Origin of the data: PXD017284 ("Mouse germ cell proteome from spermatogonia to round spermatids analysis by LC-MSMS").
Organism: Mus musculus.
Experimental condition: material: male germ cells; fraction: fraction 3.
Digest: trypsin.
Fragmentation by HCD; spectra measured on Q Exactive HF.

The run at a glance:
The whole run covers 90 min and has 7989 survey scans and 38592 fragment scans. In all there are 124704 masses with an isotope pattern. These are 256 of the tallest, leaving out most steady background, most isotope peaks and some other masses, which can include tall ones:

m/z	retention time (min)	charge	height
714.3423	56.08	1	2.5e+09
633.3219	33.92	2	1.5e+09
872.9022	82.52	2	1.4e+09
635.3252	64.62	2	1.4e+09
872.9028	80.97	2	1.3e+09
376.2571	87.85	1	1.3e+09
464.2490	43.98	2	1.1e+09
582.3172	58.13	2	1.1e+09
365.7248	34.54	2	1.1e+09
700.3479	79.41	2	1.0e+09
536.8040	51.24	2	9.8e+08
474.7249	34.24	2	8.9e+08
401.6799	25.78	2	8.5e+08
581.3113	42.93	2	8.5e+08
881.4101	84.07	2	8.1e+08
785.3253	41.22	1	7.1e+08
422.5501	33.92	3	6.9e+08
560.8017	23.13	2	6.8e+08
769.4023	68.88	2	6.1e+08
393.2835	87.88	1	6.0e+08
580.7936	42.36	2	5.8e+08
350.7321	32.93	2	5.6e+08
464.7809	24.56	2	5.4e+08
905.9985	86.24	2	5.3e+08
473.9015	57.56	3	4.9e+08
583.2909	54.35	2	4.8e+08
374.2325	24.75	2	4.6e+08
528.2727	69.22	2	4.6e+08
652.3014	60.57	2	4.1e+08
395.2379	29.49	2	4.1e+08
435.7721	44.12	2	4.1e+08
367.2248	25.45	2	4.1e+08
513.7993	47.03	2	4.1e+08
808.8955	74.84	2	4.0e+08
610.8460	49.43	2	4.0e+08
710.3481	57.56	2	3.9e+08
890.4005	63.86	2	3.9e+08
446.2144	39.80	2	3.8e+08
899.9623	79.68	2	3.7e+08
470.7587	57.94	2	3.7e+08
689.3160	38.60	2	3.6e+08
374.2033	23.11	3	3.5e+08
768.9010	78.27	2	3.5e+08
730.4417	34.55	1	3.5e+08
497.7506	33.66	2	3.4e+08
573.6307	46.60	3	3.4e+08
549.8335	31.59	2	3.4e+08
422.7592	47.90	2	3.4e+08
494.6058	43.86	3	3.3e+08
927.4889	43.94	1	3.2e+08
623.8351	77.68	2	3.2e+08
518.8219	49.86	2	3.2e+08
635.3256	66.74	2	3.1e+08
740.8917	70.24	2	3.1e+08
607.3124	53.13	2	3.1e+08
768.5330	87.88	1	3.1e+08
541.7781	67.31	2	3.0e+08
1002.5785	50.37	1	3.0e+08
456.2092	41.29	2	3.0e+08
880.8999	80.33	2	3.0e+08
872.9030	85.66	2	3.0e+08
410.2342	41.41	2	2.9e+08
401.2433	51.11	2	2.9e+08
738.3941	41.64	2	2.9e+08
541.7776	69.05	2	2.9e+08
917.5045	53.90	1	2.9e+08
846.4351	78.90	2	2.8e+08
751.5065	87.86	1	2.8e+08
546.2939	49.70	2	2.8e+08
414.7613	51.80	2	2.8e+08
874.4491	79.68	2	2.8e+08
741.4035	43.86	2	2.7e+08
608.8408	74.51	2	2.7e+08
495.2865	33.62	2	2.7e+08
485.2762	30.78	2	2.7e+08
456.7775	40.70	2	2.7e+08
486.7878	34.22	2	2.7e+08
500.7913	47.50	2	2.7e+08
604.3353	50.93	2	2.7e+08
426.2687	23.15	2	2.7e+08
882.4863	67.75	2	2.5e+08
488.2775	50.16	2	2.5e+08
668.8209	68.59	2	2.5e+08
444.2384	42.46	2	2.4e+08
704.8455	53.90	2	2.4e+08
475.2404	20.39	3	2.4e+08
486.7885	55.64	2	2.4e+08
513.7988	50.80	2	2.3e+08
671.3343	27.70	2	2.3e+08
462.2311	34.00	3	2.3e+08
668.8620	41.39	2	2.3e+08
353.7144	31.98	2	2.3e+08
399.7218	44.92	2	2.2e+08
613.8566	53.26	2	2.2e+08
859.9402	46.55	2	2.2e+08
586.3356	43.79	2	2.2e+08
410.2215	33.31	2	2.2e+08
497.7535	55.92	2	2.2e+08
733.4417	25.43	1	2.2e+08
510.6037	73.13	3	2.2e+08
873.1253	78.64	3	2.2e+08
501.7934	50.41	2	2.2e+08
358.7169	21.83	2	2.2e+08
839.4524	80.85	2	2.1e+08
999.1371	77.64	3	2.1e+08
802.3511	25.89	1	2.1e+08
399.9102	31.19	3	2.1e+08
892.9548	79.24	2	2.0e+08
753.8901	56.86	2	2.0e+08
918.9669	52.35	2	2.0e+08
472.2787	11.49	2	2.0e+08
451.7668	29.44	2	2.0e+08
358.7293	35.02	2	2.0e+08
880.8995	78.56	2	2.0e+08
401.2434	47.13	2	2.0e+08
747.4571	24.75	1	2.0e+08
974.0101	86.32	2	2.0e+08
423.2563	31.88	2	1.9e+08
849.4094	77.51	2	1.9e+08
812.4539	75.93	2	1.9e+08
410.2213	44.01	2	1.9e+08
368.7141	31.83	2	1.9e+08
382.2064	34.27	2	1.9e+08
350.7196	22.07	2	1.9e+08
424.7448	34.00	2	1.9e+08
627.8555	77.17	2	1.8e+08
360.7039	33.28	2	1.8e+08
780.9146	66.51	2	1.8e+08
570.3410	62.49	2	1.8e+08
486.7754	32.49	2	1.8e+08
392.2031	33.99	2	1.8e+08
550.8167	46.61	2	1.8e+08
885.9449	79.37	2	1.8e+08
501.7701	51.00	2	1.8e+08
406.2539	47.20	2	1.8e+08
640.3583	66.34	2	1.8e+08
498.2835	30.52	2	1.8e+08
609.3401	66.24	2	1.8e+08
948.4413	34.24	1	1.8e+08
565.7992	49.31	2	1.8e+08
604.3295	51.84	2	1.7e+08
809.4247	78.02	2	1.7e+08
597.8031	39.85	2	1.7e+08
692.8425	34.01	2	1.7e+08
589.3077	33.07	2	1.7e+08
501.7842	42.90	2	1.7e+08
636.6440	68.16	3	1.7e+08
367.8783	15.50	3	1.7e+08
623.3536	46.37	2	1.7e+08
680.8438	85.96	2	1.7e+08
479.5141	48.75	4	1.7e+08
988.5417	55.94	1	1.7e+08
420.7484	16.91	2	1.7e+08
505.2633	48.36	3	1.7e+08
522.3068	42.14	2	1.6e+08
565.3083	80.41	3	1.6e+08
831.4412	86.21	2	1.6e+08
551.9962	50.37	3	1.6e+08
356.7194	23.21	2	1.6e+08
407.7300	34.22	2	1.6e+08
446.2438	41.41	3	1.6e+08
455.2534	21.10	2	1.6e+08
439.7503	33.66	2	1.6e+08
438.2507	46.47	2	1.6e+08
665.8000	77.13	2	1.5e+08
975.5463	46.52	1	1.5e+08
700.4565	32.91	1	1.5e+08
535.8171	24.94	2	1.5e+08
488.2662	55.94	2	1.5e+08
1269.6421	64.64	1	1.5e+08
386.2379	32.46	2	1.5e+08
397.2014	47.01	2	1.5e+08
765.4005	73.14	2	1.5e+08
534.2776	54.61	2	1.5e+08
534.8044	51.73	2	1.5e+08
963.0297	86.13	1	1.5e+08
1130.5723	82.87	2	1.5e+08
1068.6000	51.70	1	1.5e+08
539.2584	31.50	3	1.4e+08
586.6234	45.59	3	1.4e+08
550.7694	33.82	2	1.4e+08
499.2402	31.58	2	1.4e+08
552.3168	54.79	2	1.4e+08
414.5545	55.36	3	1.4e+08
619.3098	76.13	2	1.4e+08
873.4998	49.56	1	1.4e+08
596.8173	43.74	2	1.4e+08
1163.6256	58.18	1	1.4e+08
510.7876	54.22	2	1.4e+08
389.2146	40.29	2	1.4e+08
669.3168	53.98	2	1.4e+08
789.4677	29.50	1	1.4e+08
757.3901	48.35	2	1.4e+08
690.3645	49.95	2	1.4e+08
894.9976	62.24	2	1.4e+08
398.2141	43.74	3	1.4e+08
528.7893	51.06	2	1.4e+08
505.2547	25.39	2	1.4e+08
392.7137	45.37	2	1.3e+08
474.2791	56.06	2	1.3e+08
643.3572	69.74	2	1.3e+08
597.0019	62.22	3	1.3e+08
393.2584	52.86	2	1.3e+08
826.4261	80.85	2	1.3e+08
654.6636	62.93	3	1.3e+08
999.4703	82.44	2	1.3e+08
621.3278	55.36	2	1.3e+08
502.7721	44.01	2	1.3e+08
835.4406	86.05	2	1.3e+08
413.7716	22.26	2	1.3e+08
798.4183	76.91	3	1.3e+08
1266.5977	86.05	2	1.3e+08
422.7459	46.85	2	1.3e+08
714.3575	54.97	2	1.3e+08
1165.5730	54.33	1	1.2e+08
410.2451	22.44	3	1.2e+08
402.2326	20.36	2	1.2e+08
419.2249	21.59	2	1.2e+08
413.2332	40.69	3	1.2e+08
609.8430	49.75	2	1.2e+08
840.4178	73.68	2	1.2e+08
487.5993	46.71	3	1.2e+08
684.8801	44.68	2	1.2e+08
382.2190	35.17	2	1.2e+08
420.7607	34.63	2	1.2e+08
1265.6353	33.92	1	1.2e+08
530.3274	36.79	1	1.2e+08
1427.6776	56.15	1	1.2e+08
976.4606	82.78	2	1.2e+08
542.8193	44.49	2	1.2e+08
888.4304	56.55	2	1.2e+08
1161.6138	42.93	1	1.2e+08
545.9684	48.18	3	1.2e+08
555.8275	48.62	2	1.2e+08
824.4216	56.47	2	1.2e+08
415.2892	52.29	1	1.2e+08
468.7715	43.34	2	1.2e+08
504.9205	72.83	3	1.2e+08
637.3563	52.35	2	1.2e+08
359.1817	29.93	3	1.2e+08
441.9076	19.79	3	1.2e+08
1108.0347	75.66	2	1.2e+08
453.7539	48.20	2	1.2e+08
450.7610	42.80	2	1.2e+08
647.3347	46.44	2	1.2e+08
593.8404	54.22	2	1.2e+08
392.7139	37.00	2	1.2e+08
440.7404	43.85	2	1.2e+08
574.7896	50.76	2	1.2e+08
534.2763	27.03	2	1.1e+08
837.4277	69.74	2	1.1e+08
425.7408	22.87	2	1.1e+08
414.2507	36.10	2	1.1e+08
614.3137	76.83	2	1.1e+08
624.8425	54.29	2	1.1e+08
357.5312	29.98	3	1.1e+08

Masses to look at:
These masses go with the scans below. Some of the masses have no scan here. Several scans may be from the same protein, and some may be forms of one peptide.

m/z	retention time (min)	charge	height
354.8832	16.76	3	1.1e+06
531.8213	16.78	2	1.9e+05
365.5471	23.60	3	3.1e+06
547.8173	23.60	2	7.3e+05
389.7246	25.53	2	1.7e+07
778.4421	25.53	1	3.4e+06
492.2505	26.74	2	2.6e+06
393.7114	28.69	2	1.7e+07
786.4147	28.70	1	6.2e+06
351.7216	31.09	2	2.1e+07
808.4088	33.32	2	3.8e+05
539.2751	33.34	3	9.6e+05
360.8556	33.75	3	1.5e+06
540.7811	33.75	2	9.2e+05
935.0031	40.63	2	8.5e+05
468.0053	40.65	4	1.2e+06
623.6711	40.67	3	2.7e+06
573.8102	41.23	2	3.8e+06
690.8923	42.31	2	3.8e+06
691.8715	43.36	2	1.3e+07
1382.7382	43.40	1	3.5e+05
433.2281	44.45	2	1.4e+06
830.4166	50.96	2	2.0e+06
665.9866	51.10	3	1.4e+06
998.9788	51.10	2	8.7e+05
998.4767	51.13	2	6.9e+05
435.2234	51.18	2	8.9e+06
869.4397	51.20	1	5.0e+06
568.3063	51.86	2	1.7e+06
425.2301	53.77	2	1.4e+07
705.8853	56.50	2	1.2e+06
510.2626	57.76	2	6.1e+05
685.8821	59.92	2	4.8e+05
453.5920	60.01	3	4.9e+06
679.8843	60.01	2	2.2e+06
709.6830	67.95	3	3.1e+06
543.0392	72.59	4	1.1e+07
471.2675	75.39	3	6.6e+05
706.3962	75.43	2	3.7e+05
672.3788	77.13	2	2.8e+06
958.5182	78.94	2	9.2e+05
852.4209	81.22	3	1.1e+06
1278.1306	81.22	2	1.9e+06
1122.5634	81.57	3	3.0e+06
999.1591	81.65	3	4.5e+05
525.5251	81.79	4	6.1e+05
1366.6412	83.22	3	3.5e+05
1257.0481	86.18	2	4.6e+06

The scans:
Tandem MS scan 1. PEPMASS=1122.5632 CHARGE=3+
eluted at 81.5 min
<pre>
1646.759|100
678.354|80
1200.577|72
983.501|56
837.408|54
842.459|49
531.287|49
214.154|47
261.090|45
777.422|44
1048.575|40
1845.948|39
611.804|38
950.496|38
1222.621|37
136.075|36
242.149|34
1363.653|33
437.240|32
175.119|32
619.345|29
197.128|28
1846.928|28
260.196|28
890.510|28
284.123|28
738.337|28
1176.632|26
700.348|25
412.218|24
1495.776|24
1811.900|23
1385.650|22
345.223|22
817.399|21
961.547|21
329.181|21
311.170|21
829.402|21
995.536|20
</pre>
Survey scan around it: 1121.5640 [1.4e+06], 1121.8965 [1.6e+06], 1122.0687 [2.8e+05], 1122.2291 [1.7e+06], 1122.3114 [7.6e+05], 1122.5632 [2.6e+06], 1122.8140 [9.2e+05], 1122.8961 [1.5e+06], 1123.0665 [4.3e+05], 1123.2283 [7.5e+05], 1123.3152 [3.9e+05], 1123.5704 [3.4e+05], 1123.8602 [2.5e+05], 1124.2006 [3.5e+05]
Interpreted peaks:
175.119,y1
817.399,y6
1200.577,y10
1363.653,y11
1646.759,y14
700.348,b6
983.501,b9
1222.621,b23-NH3^2
284.123,internal-PAD
437.240,internal-PPLE
136.075,immonium Y
Interpretation: LDDKDLPSVPPLELSVPADYPAQSPMWIDR with an M+1 precursor (prob. 0.60)

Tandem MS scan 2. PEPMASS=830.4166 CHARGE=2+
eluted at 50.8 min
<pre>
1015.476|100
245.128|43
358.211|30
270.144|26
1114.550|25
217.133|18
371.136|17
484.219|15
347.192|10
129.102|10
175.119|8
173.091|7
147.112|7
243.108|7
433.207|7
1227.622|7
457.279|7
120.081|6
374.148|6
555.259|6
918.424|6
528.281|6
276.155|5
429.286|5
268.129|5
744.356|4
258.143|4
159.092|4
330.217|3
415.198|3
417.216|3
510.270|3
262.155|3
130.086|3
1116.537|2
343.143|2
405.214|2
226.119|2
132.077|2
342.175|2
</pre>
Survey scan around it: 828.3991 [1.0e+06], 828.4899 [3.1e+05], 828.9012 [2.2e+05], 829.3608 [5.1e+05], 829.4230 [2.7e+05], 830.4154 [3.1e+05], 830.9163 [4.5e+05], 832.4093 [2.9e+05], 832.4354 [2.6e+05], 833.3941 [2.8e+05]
Interpreted peaks:
175.119,y1
417.216,y4
744.356,y7
918.424,y9
1015.476,y10
1114.550,y11
1227.622,y12
433.207,b4
268.129,b3-H2O
415.198,b4-H2O
528.281,b5-H2O
258.143,a3
405.214,a4
217.133,internal-PF-CO
243.108,internal-QGG
245.128,internal-PF
358.211,internal-PFI
457.279,internal-PFIV
120.081,immonium F
Interpretation: STPFIVPSSPTEQGGR (prob. 0.90)

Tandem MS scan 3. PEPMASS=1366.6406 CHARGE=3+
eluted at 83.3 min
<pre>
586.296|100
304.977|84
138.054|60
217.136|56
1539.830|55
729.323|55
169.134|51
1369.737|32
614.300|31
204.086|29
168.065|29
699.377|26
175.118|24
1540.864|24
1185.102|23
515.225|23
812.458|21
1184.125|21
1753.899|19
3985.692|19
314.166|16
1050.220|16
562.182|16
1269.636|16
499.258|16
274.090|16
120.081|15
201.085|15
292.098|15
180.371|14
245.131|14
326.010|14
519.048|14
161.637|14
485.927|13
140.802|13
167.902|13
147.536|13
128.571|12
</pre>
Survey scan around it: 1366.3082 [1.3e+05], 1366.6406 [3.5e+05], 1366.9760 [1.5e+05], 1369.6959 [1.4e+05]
Interpreted peaks:
499.258,y4
586.296,y5
699.377,y6
812.458,y7
1369.737,y12
1539.830,y14
1184.125,y22^2
245.131,b2
217.136,a2
515.225,internal-PGTC[+57.0215]V
120.081,immonium F
Interpretation: LMAEDDEEEQSFFSAPGTC[+57.0215]VVDVGITNTQLIISHSQK with an M+2 precursor (prob. 0.60)

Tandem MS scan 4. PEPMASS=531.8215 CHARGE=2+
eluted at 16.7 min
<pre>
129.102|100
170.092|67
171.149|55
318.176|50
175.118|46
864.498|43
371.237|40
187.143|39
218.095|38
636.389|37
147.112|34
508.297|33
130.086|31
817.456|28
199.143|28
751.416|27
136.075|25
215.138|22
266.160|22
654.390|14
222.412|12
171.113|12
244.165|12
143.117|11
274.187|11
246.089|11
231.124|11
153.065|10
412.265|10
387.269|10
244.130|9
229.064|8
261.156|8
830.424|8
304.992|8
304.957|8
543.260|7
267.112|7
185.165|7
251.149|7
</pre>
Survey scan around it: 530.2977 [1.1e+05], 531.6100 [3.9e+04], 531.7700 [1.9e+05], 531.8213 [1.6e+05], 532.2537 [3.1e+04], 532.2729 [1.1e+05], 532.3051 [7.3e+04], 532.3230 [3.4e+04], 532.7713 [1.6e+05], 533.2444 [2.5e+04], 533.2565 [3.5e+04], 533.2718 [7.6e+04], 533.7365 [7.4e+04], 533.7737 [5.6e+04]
Interpreted peaks:
175.118,y1
274.187,y2
371.237,y3
508.297,y4
636.389,y5
751.416,y6
864.498,y7
199.143,b2
171.149,a2
Interpretation: VVIDKHPVR (prob. 0.99)

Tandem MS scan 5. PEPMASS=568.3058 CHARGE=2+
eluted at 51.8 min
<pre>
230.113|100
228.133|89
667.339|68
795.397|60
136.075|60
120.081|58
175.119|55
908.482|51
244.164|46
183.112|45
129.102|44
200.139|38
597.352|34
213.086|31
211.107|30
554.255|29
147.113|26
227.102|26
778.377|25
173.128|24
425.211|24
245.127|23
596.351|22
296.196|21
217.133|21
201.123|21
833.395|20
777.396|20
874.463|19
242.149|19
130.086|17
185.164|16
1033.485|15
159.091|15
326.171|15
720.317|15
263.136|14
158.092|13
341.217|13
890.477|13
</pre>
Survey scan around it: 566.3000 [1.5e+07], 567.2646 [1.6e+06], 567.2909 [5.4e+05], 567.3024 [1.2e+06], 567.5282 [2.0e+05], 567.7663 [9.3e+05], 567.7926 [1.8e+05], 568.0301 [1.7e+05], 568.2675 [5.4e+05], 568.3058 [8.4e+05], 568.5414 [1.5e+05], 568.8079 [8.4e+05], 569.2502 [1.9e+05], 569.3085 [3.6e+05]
Interpreted peaks:
175.119,y1
425.211,y3
554.255,y4
667.339,y5
795.397,y6
908.482,y7
228.133,b2
341.217,b3
874.463,b7
158.092,y1-NH3
245.127,y2-NH3
778.377,y6-NH3
890.477,y7-H2O
211.107,b2-NH3
200.139,a2
242.149,internal-IQ
136.075,immonium Y
Interpretation: LNIQLEYSR (prob. 0.99)

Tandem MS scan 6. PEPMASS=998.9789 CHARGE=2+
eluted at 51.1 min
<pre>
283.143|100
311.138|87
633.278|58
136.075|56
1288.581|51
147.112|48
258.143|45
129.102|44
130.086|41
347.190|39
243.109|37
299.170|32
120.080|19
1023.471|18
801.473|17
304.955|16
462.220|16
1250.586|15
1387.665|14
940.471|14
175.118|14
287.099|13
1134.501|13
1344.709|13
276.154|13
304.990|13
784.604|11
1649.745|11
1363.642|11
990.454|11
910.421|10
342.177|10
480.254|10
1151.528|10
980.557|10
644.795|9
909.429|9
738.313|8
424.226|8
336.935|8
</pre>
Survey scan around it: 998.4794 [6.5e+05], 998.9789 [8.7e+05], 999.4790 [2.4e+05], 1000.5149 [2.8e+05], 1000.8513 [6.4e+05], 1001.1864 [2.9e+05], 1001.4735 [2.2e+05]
Interpreted peaks:
147.112,y1
276.154,y2
347.190,y3
462.220,y4
633.278,y6
909.429,y8
1023.471,y9
1151.528,y10
1288.581,y11
644.795,y11^2
1387.665,y12
311.138,b2
424.226,b3
1250.586,b10
1649.745,b14
129.102,y1-H2O
130.086,y1-NH3
258.143,y2-H2O
1134.501,y10-NH3
283.143,a2
243.109,internal-QN
287.099,internal-GND
299.170,internal-LGQ
120.080,immonium F
136.075,immonium Y
Interpretation: YFLGQVHQNYIGNDAEK with an M+1 precursor (prob. 0.99)

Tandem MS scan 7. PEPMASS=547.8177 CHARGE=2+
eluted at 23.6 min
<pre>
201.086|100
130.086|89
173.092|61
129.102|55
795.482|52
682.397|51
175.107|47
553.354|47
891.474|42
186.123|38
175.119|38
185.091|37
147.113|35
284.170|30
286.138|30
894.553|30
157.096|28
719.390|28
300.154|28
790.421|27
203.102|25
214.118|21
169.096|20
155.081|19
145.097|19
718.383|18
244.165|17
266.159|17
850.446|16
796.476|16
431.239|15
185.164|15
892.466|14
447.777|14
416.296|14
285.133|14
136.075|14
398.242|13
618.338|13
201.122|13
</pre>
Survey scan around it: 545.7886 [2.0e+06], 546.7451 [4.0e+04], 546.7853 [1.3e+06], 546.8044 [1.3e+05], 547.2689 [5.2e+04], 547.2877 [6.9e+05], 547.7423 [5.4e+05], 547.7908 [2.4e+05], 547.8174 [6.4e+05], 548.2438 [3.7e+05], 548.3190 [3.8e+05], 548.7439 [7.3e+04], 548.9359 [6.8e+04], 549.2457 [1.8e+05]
Interpreted peaks:
175.119,y1
416.296,y3
553.354,y4
682.397,y5
795.482,y6
398.242,y6^2
894.553,y7
447.777,y7^2
201.086,b2
300.154,b3
173.092,a2
Interpretation: AEVLEHLKR (prob. 0.99)

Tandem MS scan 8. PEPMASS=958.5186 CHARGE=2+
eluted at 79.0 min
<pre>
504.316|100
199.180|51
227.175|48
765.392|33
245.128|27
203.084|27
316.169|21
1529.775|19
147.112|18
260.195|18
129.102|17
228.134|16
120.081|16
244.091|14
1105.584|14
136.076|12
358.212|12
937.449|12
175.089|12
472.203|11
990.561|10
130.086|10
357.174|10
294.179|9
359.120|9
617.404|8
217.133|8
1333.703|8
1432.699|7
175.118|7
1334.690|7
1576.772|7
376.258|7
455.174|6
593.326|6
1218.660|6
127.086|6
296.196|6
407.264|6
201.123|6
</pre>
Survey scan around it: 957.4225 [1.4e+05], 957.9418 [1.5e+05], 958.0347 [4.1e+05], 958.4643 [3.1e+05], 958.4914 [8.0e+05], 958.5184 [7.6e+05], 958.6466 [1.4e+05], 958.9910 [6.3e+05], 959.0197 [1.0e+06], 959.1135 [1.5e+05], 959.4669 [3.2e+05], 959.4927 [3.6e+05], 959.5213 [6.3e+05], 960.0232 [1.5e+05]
Interpreted peaks:
147.112,y1
260.195,y2
407.264,y3
504.316,y4
617.404,y5
990.561,y9
1105.584,y10
1218.660,y11
1333.703,y12
1576.772,y14
227.175,b2
129.102,y1-H2O
130.086,y1-NH3
199.180,a2
217.133,internal-PF-CO
228.134,internal-IN
244.091,internal-NE
245.128,internal-PF
357.174,internal-INE
358.212,internal-IPF
359.120,internal-NED
472.203,internal-INED
120.081,immonium F
Interpretation: LIINEDLDSGTQIPFIK (prob. 0.99)

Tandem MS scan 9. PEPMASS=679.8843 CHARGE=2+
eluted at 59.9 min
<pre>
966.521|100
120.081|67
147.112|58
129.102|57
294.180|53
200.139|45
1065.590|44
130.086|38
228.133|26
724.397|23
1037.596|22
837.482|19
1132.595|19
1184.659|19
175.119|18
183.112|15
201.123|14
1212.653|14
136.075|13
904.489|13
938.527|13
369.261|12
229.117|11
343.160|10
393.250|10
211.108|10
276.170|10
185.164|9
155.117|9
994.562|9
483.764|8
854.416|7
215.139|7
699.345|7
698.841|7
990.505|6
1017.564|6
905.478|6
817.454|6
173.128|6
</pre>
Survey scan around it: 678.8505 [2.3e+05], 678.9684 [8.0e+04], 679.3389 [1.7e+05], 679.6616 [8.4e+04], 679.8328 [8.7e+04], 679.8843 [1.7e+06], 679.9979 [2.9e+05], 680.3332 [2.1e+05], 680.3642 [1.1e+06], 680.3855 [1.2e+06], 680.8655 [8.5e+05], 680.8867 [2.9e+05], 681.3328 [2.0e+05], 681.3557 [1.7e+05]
Interpreted peaks:
147.112,y1
294.180,y2
393.250,y3
990.505,y8
369.261,b3
724.397,b6
837.482,b7
966.521,b8
483.764,b8^2
1065.590,b9
1212.653,b10
129.102,y1-H2O
130.086,y1-NH3
276.170,y2-H2O
185.164,a2
938.527,a8
1037.596,a9
1184.659,a10
201.123,internal-EV-CO
211.108,internal-EV-H2O
229.117,internal-EV
120.081,immonium F
Interpretation: VLRPEELEVFK (prob. 0.99)
Probably mixed in: NLDLSWNELKK/2 at m/z 680.36, with b2 228.133, b3 343.160, y6 817.454, y7 904.489, y8 1017.564, y9 1132.595

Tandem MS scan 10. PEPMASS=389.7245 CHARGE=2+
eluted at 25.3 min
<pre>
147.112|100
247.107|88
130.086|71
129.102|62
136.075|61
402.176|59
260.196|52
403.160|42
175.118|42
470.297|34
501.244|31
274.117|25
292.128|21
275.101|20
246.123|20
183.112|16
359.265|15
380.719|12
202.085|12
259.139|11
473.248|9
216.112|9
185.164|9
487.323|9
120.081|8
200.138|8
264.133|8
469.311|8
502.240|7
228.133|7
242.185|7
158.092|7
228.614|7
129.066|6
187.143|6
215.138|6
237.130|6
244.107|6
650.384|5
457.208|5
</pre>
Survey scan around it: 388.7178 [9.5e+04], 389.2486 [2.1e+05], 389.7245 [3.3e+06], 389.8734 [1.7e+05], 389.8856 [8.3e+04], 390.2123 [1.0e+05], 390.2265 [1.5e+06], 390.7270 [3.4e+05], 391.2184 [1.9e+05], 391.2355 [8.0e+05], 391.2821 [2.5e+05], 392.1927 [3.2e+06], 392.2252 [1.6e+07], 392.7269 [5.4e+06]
Interpreted peaks:
147.112,y1
260.196,y2
359.265,y3
487.323,y5
650.384,y6
292.128,b2
129.102,y1-H2O
130.086,y1-NH3
242.185,y2-H2O
470.297,y5-NH3
274.117,b2-H2O
275.101,b2-NH3
402.176,b4-H2O
403.160,b4-NH3
501.244,b5-H2O
264.133,a2
380.719,parent-H2O^2
129.066,internal-AG
228.133,internal-AGV
136.075,immonium Y
Interpretation: QYAGVLK (prob. 0.99)

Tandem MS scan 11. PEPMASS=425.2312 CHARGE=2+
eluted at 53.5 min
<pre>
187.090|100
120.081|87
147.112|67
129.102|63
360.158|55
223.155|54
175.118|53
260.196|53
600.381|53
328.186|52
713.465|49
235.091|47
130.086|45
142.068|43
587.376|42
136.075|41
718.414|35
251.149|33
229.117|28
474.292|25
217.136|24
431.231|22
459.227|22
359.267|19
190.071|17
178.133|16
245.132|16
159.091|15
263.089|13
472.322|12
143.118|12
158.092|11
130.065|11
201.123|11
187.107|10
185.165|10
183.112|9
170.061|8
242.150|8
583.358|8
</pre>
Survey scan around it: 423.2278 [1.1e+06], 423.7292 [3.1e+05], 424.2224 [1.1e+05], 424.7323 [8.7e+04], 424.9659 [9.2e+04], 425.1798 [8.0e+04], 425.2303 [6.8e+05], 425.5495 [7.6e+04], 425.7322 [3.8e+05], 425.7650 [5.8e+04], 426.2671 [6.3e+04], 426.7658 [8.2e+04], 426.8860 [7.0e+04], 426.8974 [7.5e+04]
Interpreted peaks:
147.112,y1
260.196,y2
359.267,y3
474.292,y4
587.376,y5
718.414,y6
263.089,b2
129.102,y1-H2O
130.086,y1-NH3
235.091,a2
328.186,internal-IDV
360.158,internal-MID
459.227,internal-MIDV
Interpretation: MMIDVIK (prob. 0.99)

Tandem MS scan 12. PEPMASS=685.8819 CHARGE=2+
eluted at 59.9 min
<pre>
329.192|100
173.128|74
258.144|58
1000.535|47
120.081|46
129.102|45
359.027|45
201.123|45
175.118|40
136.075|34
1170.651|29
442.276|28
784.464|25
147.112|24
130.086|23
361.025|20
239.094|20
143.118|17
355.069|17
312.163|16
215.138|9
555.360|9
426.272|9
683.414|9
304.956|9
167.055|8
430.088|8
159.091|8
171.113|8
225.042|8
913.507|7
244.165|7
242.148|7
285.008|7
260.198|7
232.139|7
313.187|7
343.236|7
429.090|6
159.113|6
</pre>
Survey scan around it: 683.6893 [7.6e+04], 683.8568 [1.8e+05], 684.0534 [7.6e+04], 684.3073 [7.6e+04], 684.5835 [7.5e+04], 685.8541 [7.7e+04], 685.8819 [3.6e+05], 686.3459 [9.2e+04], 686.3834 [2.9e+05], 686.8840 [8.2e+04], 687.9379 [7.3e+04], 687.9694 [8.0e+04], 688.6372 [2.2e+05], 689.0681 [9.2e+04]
Interpreted peaks:
175.118,y1
232.139,y2
329.192,y3
442.276,y4
555.360,y5
683.414,y6
784.464,y7
913.507,y8
1000.535,y9
1170.651,y11
201.123,b2
258.144,b3
312.163,y3-NH3
173.128,a2
143.118,internal-LG-CO
171.113,internal-LG
242.148,internal-QI
Interpretation: SLGLSETQIIPGR (prob. 0.99)

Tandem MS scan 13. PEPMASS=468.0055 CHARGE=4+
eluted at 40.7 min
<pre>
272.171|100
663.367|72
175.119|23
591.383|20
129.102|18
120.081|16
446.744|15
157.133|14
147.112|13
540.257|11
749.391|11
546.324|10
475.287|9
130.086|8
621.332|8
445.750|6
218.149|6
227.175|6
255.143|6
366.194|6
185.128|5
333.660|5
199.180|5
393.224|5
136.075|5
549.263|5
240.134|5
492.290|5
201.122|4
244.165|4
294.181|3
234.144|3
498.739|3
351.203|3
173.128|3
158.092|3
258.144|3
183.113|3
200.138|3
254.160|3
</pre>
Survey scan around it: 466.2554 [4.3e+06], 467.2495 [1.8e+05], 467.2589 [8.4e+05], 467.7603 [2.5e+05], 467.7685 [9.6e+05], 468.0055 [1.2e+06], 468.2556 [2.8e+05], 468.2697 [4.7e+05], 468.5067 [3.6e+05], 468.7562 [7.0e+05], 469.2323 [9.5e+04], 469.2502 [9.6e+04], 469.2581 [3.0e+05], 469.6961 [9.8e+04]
Interpreted peaks:
147.112,y1
218.149,y2
475.287,y5
546.324,y6
498.739,b9^2
549.263,b10^2
129.102,y1-H2O
130.086,y1-NH3
200.138,y2-H2O
201.122,y2-NH3
540.257,b10-H2O^2
Interpretation: SDIKGQHTETLLAGSLAK (prob. 0.90)

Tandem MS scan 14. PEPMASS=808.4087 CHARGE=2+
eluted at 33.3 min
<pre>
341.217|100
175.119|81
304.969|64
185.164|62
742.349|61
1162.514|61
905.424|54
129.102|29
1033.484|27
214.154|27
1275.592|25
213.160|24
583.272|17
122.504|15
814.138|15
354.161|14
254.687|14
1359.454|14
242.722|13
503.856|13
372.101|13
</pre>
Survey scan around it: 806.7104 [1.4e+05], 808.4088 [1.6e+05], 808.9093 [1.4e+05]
Interpreted peaks:
175.119,y1
742.349,y7
905.424,y8
1033.484,y9
1162.514,y10
1275.592,y11
213.160,b2
341.217,b3
185.164,a2
Interpretation: IVQIEQYSGASQHR (prob. 0.99)

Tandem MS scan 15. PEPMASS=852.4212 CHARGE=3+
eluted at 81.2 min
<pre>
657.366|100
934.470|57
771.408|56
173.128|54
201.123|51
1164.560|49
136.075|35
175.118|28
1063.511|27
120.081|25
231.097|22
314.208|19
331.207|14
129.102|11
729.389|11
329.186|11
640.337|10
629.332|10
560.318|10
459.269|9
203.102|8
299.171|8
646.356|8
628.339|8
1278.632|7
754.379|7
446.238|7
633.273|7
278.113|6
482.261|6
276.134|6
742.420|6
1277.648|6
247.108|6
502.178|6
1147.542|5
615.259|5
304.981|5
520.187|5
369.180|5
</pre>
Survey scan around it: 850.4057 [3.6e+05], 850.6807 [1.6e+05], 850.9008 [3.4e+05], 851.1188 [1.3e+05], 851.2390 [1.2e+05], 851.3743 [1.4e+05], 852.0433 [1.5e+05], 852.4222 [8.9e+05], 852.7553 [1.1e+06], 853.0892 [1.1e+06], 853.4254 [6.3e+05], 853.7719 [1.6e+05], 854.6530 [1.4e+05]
Interpreted peaks:
175.118,y1
331.207,y3
459.269,y4
560.318,y5
657.366,y6
329.186,y6^2
771.408,y7
934.470,y8
1063.511,y9
1164.560,y10
1277.648,y11
201.123,b2
314.208,b3
646.356,b6
1278.632,b12
640.337,y6-NH3
754.379,y7-NH3
1147.542,y10-NH3
482.261,b5-NH3
628.339,b6-H2O
629.332,b6-NH3
742.420,b7-NH3
173.128,a2
203.102,internal-TE-CO
231.097,internal-TE
278.113,internal-YN
299.171,internal-LAN
446.238,internal-LANF
120.081,immonium F
136.075,immonium Y
Interpretation: TVLANFLTESSDITEYNPTQGVR (prob. 0.99)

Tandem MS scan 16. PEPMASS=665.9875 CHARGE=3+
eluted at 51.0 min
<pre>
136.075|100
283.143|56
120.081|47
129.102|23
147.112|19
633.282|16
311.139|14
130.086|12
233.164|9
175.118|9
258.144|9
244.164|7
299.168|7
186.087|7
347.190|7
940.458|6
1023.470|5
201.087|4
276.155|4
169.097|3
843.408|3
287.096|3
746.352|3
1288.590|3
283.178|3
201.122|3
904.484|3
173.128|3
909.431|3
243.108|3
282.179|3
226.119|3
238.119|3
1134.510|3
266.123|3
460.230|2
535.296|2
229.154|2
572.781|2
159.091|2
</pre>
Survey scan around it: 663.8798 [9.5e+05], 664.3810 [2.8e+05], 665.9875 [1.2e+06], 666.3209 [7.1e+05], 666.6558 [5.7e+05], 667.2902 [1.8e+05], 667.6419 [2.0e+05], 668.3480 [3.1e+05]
Interpreted peaks:
147.112,y1
276.155,y2
347.190,y3
633.282,y6
909.431,y8
1023.470,y9
1288.590,y11
843.408,y15^2
311.139,b2
129.102,y1-H2O
130.086,y1-NH3
258.144,y2-H2O
1134.510,y10-NH3
283.143,a2
186.087,internal-GQ
201.087,internal-AE
243.108,internal-QN
266.123,internal-HQ
287.096,internal-GND
299.168,internal-LGQ
120.081,immonium F
136.075,immonium Y
Interpretation: YFLGQVHQNYIGNDAEK (prob. 0.99)

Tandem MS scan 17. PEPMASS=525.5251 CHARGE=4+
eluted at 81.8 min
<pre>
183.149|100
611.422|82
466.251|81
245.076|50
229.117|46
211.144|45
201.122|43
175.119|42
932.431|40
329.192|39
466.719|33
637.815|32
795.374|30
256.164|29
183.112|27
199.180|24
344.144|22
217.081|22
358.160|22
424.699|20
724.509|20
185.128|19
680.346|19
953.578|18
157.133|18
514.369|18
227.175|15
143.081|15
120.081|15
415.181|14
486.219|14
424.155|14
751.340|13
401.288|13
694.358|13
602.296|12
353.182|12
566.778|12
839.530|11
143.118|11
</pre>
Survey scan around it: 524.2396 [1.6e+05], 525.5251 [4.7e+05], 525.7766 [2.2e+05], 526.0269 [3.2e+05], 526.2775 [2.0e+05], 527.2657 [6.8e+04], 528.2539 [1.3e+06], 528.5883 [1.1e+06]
Interpreted peaks:
175.119,y1
329.192,y3
466.251,y4
680.346,y6
795.374,y7
932.431,y8
466.719,y8^2
566.778,y10^2
602.296,y11^2
637.815,y12^2
694.358,y13^2
229.117,b2
358.160,b3
201.122,a2
143.081,internal-AA
157.133,internal-AL-CO
185.128,internal-AL
199.180,internal-LI-CO
217.081,internal-DE-CO
227.175,internal-LI
245.076,internal-DE
256.164,internal-AAL
344.144,internal-DEV
415.181,internal-DEVA
Interpretation: IDEVAALIAATVHDVDHPGR (prob. 0.95)

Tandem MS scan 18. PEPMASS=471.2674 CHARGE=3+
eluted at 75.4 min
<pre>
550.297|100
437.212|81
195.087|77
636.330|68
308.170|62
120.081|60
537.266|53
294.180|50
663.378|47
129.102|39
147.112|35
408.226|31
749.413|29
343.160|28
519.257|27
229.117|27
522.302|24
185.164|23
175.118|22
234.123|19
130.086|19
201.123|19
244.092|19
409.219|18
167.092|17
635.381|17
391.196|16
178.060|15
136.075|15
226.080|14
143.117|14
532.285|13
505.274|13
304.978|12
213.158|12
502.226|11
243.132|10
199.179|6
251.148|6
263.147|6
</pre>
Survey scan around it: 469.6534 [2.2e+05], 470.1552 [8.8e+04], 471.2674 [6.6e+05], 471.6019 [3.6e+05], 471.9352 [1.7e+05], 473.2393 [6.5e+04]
Interpreted peaks:
147.112,y1
294.180,y2
408.226,y3
537.266,y4
636.330,y5
749.413,y6
195.087,b2
308.170,b3
437.212,b4
550.297,b5
663.378,b6
129.102,y1-H2O
130.086,y1-NH3
391.196,y3-NH3
519.257,y4-H2O
532.285,b5-H2O
167.092,a2
409.219,a4
522.302,a5
635.381,a6
185.164,internal-LV-CO
201.123,internal-VE-CO
213.158,internal-LV
226.080,internal-EN-H2O
229.117,internal-VE
243.132,internal-LE
244.092,internal-EN
251.148,internal-HL
343.160,internal-VEN
120.081,immonium F
Interpretation: GHLELLLVENFK (prob. 0.99)

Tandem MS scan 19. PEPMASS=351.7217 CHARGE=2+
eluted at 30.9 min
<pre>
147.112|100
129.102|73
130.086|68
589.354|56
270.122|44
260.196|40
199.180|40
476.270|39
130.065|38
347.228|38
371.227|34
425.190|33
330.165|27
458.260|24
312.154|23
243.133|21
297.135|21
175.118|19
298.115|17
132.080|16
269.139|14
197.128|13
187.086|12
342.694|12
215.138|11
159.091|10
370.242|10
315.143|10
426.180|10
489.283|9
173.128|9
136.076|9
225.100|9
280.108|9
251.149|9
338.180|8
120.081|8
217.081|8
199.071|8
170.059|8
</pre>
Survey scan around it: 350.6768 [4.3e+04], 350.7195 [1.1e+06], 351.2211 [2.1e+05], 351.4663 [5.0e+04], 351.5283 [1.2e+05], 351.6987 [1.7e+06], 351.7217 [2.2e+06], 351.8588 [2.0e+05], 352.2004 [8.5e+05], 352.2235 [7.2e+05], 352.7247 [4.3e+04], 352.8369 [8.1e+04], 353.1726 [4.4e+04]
Interpreted peaks: none
Interpretation: no reliable match

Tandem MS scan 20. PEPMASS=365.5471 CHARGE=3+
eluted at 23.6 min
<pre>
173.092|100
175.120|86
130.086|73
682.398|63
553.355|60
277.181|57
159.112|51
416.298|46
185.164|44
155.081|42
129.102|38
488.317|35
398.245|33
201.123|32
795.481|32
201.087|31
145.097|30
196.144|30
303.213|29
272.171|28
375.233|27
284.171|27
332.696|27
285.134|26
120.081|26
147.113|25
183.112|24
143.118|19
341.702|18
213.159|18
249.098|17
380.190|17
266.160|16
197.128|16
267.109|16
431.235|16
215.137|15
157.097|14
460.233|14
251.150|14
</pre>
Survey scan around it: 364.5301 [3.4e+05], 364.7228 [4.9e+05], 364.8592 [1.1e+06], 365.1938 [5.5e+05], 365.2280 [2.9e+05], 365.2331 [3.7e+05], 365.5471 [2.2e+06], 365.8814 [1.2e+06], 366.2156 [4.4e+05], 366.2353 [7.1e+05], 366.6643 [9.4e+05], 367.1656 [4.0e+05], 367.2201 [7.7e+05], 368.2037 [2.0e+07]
Same neutral mass as scan 7, in a different charge state and at about the same time. Shared peaks include that scan's b2, y1, y3, y4, y5, y6 and y6^2.
Interpreted peaks:
175.120,y1
303.213,y2
416.298,y3
553.355,y4
277.181,y4^2
682.398,y5
341.702,y5^2
795.481,y6
398.245,y6^2
201.087,b2
332.696,y5-H2O^2
173.092,a2
185.164,internal-VL-CO
213.159,internal-VL
249.098,internal-EH-H2O
251.150,internal-HL
267.109,internal-EH
380.190,internal-LEH
Interpretation: AEVLEHLKR (prob. 0.99)

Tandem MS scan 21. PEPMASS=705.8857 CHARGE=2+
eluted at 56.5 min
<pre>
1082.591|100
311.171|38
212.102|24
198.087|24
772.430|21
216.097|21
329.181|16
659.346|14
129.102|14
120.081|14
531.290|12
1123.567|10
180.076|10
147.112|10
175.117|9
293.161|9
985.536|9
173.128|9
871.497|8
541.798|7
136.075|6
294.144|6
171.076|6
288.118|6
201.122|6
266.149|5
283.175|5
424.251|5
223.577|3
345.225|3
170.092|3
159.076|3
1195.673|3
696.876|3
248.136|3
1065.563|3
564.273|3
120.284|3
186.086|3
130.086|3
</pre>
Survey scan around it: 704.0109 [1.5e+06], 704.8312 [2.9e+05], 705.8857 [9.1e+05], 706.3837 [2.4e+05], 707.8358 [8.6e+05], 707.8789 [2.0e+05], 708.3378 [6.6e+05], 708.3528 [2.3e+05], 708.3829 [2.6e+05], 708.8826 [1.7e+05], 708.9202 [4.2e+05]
Interpreted peaks:
175.117,y1
345.225,y3
531.290,y5
659.346,y6
772.430,y7
871.497,y8
985.536,y9
1082.591,y10
541.798,y10^2
1195.673,y11
216.097,b2
329.181,b3
1065.563,y10-NH3
198.087,b2-H2O
311.171,b3-H2O
696.876,parent-H2O^2
173.128,internal-SI-CO
186.086,internal-QG
201.122,internal-SI
212.102,internal-PN
424.251,internal-IPNV
Interpretation: QSIPNVLQGEVAR (prob. 0.99)

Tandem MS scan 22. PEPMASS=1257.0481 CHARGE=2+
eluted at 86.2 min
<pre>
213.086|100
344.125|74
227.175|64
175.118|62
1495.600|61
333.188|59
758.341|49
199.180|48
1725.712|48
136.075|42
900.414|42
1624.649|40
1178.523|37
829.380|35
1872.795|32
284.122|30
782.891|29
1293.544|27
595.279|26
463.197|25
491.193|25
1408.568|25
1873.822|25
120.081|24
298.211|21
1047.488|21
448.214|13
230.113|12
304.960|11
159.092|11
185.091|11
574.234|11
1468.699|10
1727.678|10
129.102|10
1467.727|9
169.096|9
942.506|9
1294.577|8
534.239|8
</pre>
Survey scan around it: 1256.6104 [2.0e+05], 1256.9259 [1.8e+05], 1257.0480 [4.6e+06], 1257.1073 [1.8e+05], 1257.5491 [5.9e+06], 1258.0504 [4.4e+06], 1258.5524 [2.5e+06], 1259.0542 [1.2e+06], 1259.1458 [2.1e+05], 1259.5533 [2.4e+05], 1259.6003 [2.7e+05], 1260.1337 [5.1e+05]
Interpreted peaks:
175.118,y1
333.188,y3
448.214,y4
595.279,y5
758.341,y6
829.380,y7
900.414,y8
1047.488,y9
1178.523,y10
1293.544,y11
1408.568,y12
1495.600,y13
1624.649,y14
1725.712,y15
1872.795,y16
227.175,b2
298.211,b3
199.180,a2
169.096,internal-AP
185.091,internal-PD-CO
213.086,internal-PD
284.122,internal-APD
344.125,internal-PDM
491.193,internal-PDMF
120.081,immonium F
136.075,immonium Y
Interpretation: ILAPDMFTESDDMFAAYFDSAR (prob. 0.99)

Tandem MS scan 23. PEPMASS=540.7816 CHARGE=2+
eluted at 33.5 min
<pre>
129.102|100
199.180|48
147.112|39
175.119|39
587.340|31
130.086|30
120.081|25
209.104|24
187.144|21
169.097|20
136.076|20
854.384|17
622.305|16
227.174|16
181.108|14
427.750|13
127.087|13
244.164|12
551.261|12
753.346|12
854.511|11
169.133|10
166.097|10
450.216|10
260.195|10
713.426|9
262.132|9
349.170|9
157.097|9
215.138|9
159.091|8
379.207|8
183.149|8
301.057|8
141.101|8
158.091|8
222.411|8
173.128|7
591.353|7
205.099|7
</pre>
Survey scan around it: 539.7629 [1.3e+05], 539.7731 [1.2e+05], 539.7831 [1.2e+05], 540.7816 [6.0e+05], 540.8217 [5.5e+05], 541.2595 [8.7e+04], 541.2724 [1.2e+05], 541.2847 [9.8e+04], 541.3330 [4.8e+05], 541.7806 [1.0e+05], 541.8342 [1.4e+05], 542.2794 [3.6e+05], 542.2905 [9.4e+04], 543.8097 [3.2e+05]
Interpreted peaks:
147.112,y1
349.170,y3
450.216,y4
551.261,y5
622.305,y6
753.346,y7
854.384,y8
227.174,b2
129.102,y1-H2O
130.086,y1-NH3
199.180,a2
Interpretation: LLTMATTSDK (prob. 0.99)

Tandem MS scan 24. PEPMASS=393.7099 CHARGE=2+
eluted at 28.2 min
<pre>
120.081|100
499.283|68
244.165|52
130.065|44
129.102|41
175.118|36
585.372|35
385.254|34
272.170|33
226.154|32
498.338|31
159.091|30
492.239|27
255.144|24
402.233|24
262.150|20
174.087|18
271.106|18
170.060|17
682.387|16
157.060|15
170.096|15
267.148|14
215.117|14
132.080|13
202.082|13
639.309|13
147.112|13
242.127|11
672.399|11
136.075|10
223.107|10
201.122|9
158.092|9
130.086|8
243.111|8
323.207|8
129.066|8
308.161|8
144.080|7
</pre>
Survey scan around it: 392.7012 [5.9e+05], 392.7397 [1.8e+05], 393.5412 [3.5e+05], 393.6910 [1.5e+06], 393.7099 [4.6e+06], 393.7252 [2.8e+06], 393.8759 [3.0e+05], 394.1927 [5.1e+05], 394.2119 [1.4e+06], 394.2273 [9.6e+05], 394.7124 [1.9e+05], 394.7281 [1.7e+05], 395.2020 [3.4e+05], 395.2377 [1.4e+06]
Interpreted peaks:
402.233,y4
499.283,y5
159.091,immonium W
Interpretation: WTPPKGT (prob. 0.90)

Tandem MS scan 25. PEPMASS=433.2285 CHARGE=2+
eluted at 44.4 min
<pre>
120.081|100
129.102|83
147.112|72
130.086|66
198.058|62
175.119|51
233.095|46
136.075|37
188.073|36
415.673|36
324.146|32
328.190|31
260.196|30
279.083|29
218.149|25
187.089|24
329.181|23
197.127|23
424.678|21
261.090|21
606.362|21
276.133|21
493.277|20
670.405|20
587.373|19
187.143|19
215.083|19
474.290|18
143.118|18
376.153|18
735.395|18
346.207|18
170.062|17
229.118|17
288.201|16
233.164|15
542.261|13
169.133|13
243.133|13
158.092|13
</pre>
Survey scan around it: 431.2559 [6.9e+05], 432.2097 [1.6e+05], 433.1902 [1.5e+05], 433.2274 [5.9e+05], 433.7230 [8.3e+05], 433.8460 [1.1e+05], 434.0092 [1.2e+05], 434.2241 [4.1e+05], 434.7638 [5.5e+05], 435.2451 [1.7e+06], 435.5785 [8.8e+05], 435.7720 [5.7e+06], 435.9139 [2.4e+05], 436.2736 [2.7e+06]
Against scan 11, this peptide measures about 15.99 Da heavier. Shared peaks include that scan's y1, y2, y4 and y5. Moved by the same mass: that scan's b2 to 279.083.
Interpreted peaks:
147.112,y1
260.196,y2
474.290,y4
587.373,y5
279.083,b2
129.102,y1-H2O
130.086,y1-NH3
215.083,b2-CH4SO
542.261,b5-CH4SO
Interpretation: M[+15.9949]MIDVIK (prob. 0.65); or MM[+15.9949]IDVIK (prob. 0.30)

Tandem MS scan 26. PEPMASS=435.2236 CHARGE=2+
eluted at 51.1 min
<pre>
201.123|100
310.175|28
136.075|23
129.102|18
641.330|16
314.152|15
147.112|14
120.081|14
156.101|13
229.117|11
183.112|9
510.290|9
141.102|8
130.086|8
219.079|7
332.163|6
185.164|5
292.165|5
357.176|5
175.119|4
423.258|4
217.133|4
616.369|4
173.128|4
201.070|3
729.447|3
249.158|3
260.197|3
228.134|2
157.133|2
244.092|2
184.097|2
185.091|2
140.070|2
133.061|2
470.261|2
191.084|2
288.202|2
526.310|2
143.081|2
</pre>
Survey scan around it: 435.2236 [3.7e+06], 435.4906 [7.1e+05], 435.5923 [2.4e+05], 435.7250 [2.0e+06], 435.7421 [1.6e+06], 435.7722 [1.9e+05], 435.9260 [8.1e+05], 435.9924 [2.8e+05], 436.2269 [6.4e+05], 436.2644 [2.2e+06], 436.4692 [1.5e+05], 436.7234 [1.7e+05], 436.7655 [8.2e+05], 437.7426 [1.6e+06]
Interpreted peaks:
147.112,y1
310.175,y2
423.258,y3
510.290,y4
641.330,y5
229.117,b2
129.102,y1-H2O
130.086,y1-NH3
292.165,y2-H2O
201.123,a2
332.163,a3
191.084,internal-MS-CO
201.070,internal-MS-H2O
219.079,internal-MS
136.075,immonium Y
Interpretation: DIMSIYK (prob. 0.99)

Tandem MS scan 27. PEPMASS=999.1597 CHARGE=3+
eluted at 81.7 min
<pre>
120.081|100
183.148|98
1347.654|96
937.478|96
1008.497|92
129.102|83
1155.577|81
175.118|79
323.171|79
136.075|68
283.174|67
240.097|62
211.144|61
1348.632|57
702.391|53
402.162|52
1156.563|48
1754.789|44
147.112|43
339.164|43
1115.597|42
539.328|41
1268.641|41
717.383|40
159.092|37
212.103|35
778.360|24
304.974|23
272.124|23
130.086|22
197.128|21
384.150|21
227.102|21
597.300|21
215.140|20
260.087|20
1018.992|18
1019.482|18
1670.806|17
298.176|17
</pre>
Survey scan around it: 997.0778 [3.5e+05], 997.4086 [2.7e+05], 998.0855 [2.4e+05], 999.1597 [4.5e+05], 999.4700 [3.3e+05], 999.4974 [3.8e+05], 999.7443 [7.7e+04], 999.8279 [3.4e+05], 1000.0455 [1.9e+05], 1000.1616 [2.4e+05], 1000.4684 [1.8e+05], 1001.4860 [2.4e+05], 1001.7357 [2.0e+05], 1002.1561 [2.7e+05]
Interpreted peaks: none
Interpretation: none found

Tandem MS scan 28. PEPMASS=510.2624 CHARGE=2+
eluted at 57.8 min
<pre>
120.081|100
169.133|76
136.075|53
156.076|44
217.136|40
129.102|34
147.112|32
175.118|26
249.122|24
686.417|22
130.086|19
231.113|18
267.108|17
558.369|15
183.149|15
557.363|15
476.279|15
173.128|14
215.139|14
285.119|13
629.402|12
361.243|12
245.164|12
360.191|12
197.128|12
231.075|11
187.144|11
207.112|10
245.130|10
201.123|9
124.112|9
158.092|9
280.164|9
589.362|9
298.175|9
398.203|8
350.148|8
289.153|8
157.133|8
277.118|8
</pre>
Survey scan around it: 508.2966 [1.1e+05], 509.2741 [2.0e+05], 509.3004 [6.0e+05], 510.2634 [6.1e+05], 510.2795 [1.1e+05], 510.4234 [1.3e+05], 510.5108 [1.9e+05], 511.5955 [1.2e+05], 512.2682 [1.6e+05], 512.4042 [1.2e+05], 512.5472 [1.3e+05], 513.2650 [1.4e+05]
Interpreted peaks: none
Interpretation: no peptide assigned

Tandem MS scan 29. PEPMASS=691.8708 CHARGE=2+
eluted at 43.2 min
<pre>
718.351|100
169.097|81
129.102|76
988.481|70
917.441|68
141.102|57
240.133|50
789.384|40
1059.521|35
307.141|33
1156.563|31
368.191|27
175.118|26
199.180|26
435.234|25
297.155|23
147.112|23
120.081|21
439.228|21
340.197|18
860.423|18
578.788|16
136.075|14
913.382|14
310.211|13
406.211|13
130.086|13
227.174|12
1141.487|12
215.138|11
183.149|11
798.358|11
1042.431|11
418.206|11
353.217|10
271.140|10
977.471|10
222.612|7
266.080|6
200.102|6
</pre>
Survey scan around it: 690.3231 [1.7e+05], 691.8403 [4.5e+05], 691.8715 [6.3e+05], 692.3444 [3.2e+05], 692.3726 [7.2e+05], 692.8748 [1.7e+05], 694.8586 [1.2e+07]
Interpreted peaks:
175.118,y1
435.234,y3
718.351,y6
789.384,y7
860.423,y8
917.441,y9
988.481,y10
1059.521,y11
1156.563,y12
578.788,y12^2
227.174,b2
418.206,y3-NH3
199.180,a2
141.102,internal-PA-CO
169.097,internal-PA
200.102,internal-AAG
240.133,internal-PAA
271.140,internal-AAGA
297.155,internal-PAAG
353.217,internal-LPAA
368.191,internal-PAAGA
439.228,internal-PAAGAA
136.075,immonium Y
Interpretation: LLPAAGAAPGEPYR (prob. 0.99)

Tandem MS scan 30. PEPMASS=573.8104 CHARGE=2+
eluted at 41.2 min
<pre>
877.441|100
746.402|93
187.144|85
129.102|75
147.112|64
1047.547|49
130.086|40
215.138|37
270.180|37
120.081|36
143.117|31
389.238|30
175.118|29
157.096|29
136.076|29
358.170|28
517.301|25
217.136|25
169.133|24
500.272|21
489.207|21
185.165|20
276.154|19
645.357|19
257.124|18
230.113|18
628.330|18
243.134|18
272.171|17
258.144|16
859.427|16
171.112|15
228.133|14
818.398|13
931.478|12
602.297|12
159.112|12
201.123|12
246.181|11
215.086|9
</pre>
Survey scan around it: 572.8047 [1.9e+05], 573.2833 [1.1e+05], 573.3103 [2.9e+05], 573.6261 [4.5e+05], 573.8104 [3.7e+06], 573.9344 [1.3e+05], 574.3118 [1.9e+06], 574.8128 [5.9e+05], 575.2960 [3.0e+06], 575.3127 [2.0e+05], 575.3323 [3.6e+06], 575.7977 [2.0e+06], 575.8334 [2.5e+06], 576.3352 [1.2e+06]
Interpreted peaks:
147.112,y1
276.154,y2
389.238,y3
517.301,y4
645.357,y5
746.402,y6
877.441,y7
1047.547,y9
157.096,b2
270.180,b3
130.086,y1-NH3
258.144,y2-H2O
500.272,y4-NH3
628.330,y5-NH3
859.427,y7-H2O
129.102,a2
143.117,internal-GI-CO
171.112,internal-GI
215.138,internal-LE-CO
230.113,internal-TQ
243.134,internal-LE
257.124,internal-QQ
358.170,internal-TQQ
489.207,internal-MTQQ
Interpretation: VGIMTQQLEK (prob. 0.99)

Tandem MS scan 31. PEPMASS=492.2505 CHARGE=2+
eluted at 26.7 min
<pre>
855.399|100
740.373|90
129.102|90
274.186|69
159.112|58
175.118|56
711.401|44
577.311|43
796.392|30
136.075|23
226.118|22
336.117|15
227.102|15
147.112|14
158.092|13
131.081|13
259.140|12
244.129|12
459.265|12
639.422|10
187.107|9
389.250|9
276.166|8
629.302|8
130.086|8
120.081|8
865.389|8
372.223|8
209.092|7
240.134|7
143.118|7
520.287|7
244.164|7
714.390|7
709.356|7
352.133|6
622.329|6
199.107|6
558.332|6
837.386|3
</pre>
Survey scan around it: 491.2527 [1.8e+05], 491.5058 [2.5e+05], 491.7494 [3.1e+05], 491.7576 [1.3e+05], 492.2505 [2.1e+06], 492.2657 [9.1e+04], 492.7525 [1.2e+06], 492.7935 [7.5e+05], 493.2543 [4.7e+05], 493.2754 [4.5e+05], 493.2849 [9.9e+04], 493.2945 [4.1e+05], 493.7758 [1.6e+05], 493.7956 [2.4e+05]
Interpreted peaks:
175.118,y1
276.166,y2
389.250,y3
520.287,y4
577.311,y5
740.373,y6
855.399,y7
244.129,b2
158.092,y1-NH3
259.140,y2-NH3
372.223,y3-NH3
837.386,y7-H2O
226.118,b2-H2O
227.102,b2-NH3
336.117,internal-DYG
352.133,internal-YGM
136.075,immonium Y
Interpretation: KDYGMLTR (prob. 0.99)
Probably mixed in: SVSSYGNIR/2 at m/z 491.75, with b2 187.107, y4 459.265, y5 622.329, y6 709.356, y7 796.392

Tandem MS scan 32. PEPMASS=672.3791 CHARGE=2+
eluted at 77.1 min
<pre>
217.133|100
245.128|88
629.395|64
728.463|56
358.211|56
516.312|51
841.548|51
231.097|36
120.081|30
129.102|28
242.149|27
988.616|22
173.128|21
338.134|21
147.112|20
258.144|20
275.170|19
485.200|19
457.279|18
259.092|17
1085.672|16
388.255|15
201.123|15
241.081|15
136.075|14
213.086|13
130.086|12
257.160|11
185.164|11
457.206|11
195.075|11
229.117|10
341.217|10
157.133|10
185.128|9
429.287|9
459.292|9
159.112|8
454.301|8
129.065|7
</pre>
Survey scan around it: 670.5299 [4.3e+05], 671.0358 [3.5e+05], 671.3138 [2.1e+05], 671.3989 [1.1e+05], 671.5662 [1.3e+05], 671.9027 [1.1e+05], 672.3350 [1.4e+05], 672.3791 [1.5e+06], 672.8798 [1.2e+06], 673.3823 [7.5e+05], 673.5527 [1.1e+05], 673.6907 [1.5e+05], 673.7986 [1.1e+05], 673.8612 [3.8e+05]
Interpreted peaks:
147.112,y1
275.170,y2
388.255,y3
459.292,y4
516.312,y5
629.395,y6
728.463,y7
841.548,y8
988.616,y9
1085.672,y10
259.092,b2
129.102,y1-H2O
130.086,y1-NH3
257.160,y2-H2O
258.144,y2-NH3
241.081,b2-H2O
338.134,b3-H2O
485.200,b4-H2O
231.097,a2
129.065,internal-GA
157.133,internal-AL-CO
185.128,internal-AL
217.133,internal-PF-CO
242.149,internal-LQ
245.128,internal-PF
341.217,internal-VIGA
358.211,internal-PFL
457.279,internal-PFLV
120.081,immonium F
Interpretation: EEPFLVIGALQK (prob. 0.99)

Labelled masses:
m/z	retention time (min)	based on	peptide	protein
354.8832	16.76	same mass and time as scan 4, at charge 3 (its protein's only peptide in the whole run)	VVIDKHPVR	Ctdnep1 (rests on one peptide)
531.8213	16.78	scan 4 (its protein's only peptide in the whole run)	VVIDKHPVR	Ctdnep1 (rests on one peptide)
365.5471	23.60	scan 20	AEVLEHLKR	Smc1b
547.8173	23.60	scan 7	AEVLEHLKR	Smc1b
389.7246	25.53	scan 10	QYAGVLK	Uncharacterized protein C19orf47 homolog (Q8R3Y5)
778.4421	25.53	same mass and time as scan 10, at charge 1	QYAGVLK	Uncharacterized protein C19orf47 homolog (Q8R3Y5)
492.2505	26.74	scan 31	KDYGMLTR	Smc1b
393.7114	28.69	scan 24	WTPPKGT	Kat7
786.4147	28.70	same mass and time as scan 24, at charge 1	WTPPKGT	Kat7
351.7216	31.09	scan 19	unknown	-
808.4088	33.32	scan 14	IVQIEQYSGASQHR	Vps13b
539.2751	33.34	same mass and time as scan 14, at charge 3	IVQIEQYSGASQHR	Vps13b
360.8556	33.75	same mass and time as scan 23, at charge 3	LLTMATTSDK	Tp53bp1
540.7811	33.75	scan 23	LLTMATTSDK	Tp53bp1
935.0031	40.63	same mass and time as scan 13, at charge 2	SDIKGQHTETLLAGSLAK	Gtf2h3
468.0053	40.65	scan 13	SDIKGQHTETLLAGSLAK	Gtf2h3
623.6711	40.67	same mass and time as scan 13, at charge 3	SDIKGQHTETLLAGSLAK	Gtf2h3
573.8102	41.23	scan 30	VGIMTQQLEK	Smc1b
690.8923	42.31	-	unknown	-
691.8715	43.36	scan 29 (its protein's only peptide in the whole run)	LLPAAGAAPGEPYR	Nbn (rests on one peptide)
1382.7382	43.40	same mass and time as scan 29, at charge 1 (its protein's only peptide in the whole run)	LLPAAGAAPGEPYR	Nbn (rests on one peptide)
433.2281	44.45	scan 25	M[+15.9949]MIDVIK (site uncertain)	Smc1b
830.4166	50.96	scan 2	STPFIVPSSPTEQGGR	Tp53bp1
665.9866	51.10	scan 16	YFLGQVHQNYIGNDAEK	Garnl3
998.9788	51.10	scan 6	YFLGQVHQNYIGNDAEK with an M+1 precursor	Garnl3
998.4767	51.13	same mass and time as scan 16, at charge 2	YFLGQVHQNYIGNDAEK	Garnl3
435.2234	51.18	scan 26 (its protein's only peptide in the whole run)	DIMSIYK	Ube2z (rests on one peptide)
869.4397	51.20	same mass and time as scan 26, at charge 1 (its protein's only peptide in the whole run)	DIMSIYK	Ube2z (rests on one peptide)
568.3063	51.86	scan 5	LNIQLEYSR	Smc1b
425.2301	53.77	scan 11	MMIDVIK	Smc1b
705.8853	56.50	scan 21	QSIPNVLQGEVAR	Med15
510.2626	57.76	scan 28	unknown	-
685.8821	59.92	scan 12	SLGLSETQIIPGR	Vps13b
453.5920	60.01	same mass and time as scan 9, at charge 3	VLRPEELEVFK	Mthfd2
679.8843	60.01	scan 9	VLRPEELEVFK	Mthfd2
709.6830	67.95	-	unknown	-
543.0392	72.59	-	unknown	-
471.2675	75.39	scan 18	GHLELLLVENFK	Smc1b
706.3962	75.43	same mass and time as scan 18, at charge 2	GHLELLLVENFK	Smc1b
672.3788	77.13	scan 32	EEPFLVIGALQK	Taf4b
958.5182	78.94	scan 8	LIINEDLDSGTQIPFIK	Arb2a
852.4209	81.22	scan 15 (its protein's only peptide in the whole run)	TVLANFLTESSDITEYNPTQGVR	Ift22 (rests on one peptide)
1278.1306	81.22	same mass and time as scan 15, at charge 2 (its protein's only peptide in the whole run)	TVLANFLTESSDITEYNPTQGVR	Ift22 (rests on one peptide)
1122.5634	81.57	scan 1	LDDKDLPSVPPLELSVPADYPAQSPMWIDR with an M+1 precursor (uncertain)	Med15, if the peptide is right
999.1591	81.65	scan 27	unknown	-
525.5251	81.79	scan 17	IDEVAALIAATVHDVDHPGR	Pde8a (or a close relative)
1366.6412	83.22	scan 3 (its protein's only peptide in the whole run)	LMAEDDEEEQSFFSAPGTC[+57.0215]VVDVGITNTQLIISHSQK with an M+2 precursor (uncertain)	Nbn, if the peptide is right (rests on one peptide)
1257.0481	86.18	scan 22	ILAPDMFTESDDMFAAYFDSAR	Prp4k

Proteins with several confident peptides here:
- Scans 2 and 23: 2 peptides of TP53-binding protein 1 (Tp53bp1, P70399). These scans cover residues 374-389 and 1732-1741 of its 1969 residues.
- Scans 5, 7, 11, 18, 20, 25, 30 and 31: 6 peptides of Structural maintenance of chromosomes protein 1B (Smc1b, Q920F6). These scans cover residues 2-13, 268-275, 386-395, 501-509, 593-599 and 817-825 of its 1248 residues.
- Scans 12 and 14: 2 peptides of Intermembrane lipid transfer protein VPS13B (Vps13b, Q80TY5). These scans cover residues 1779-1792 and 2838-2850 of its 3993 residues.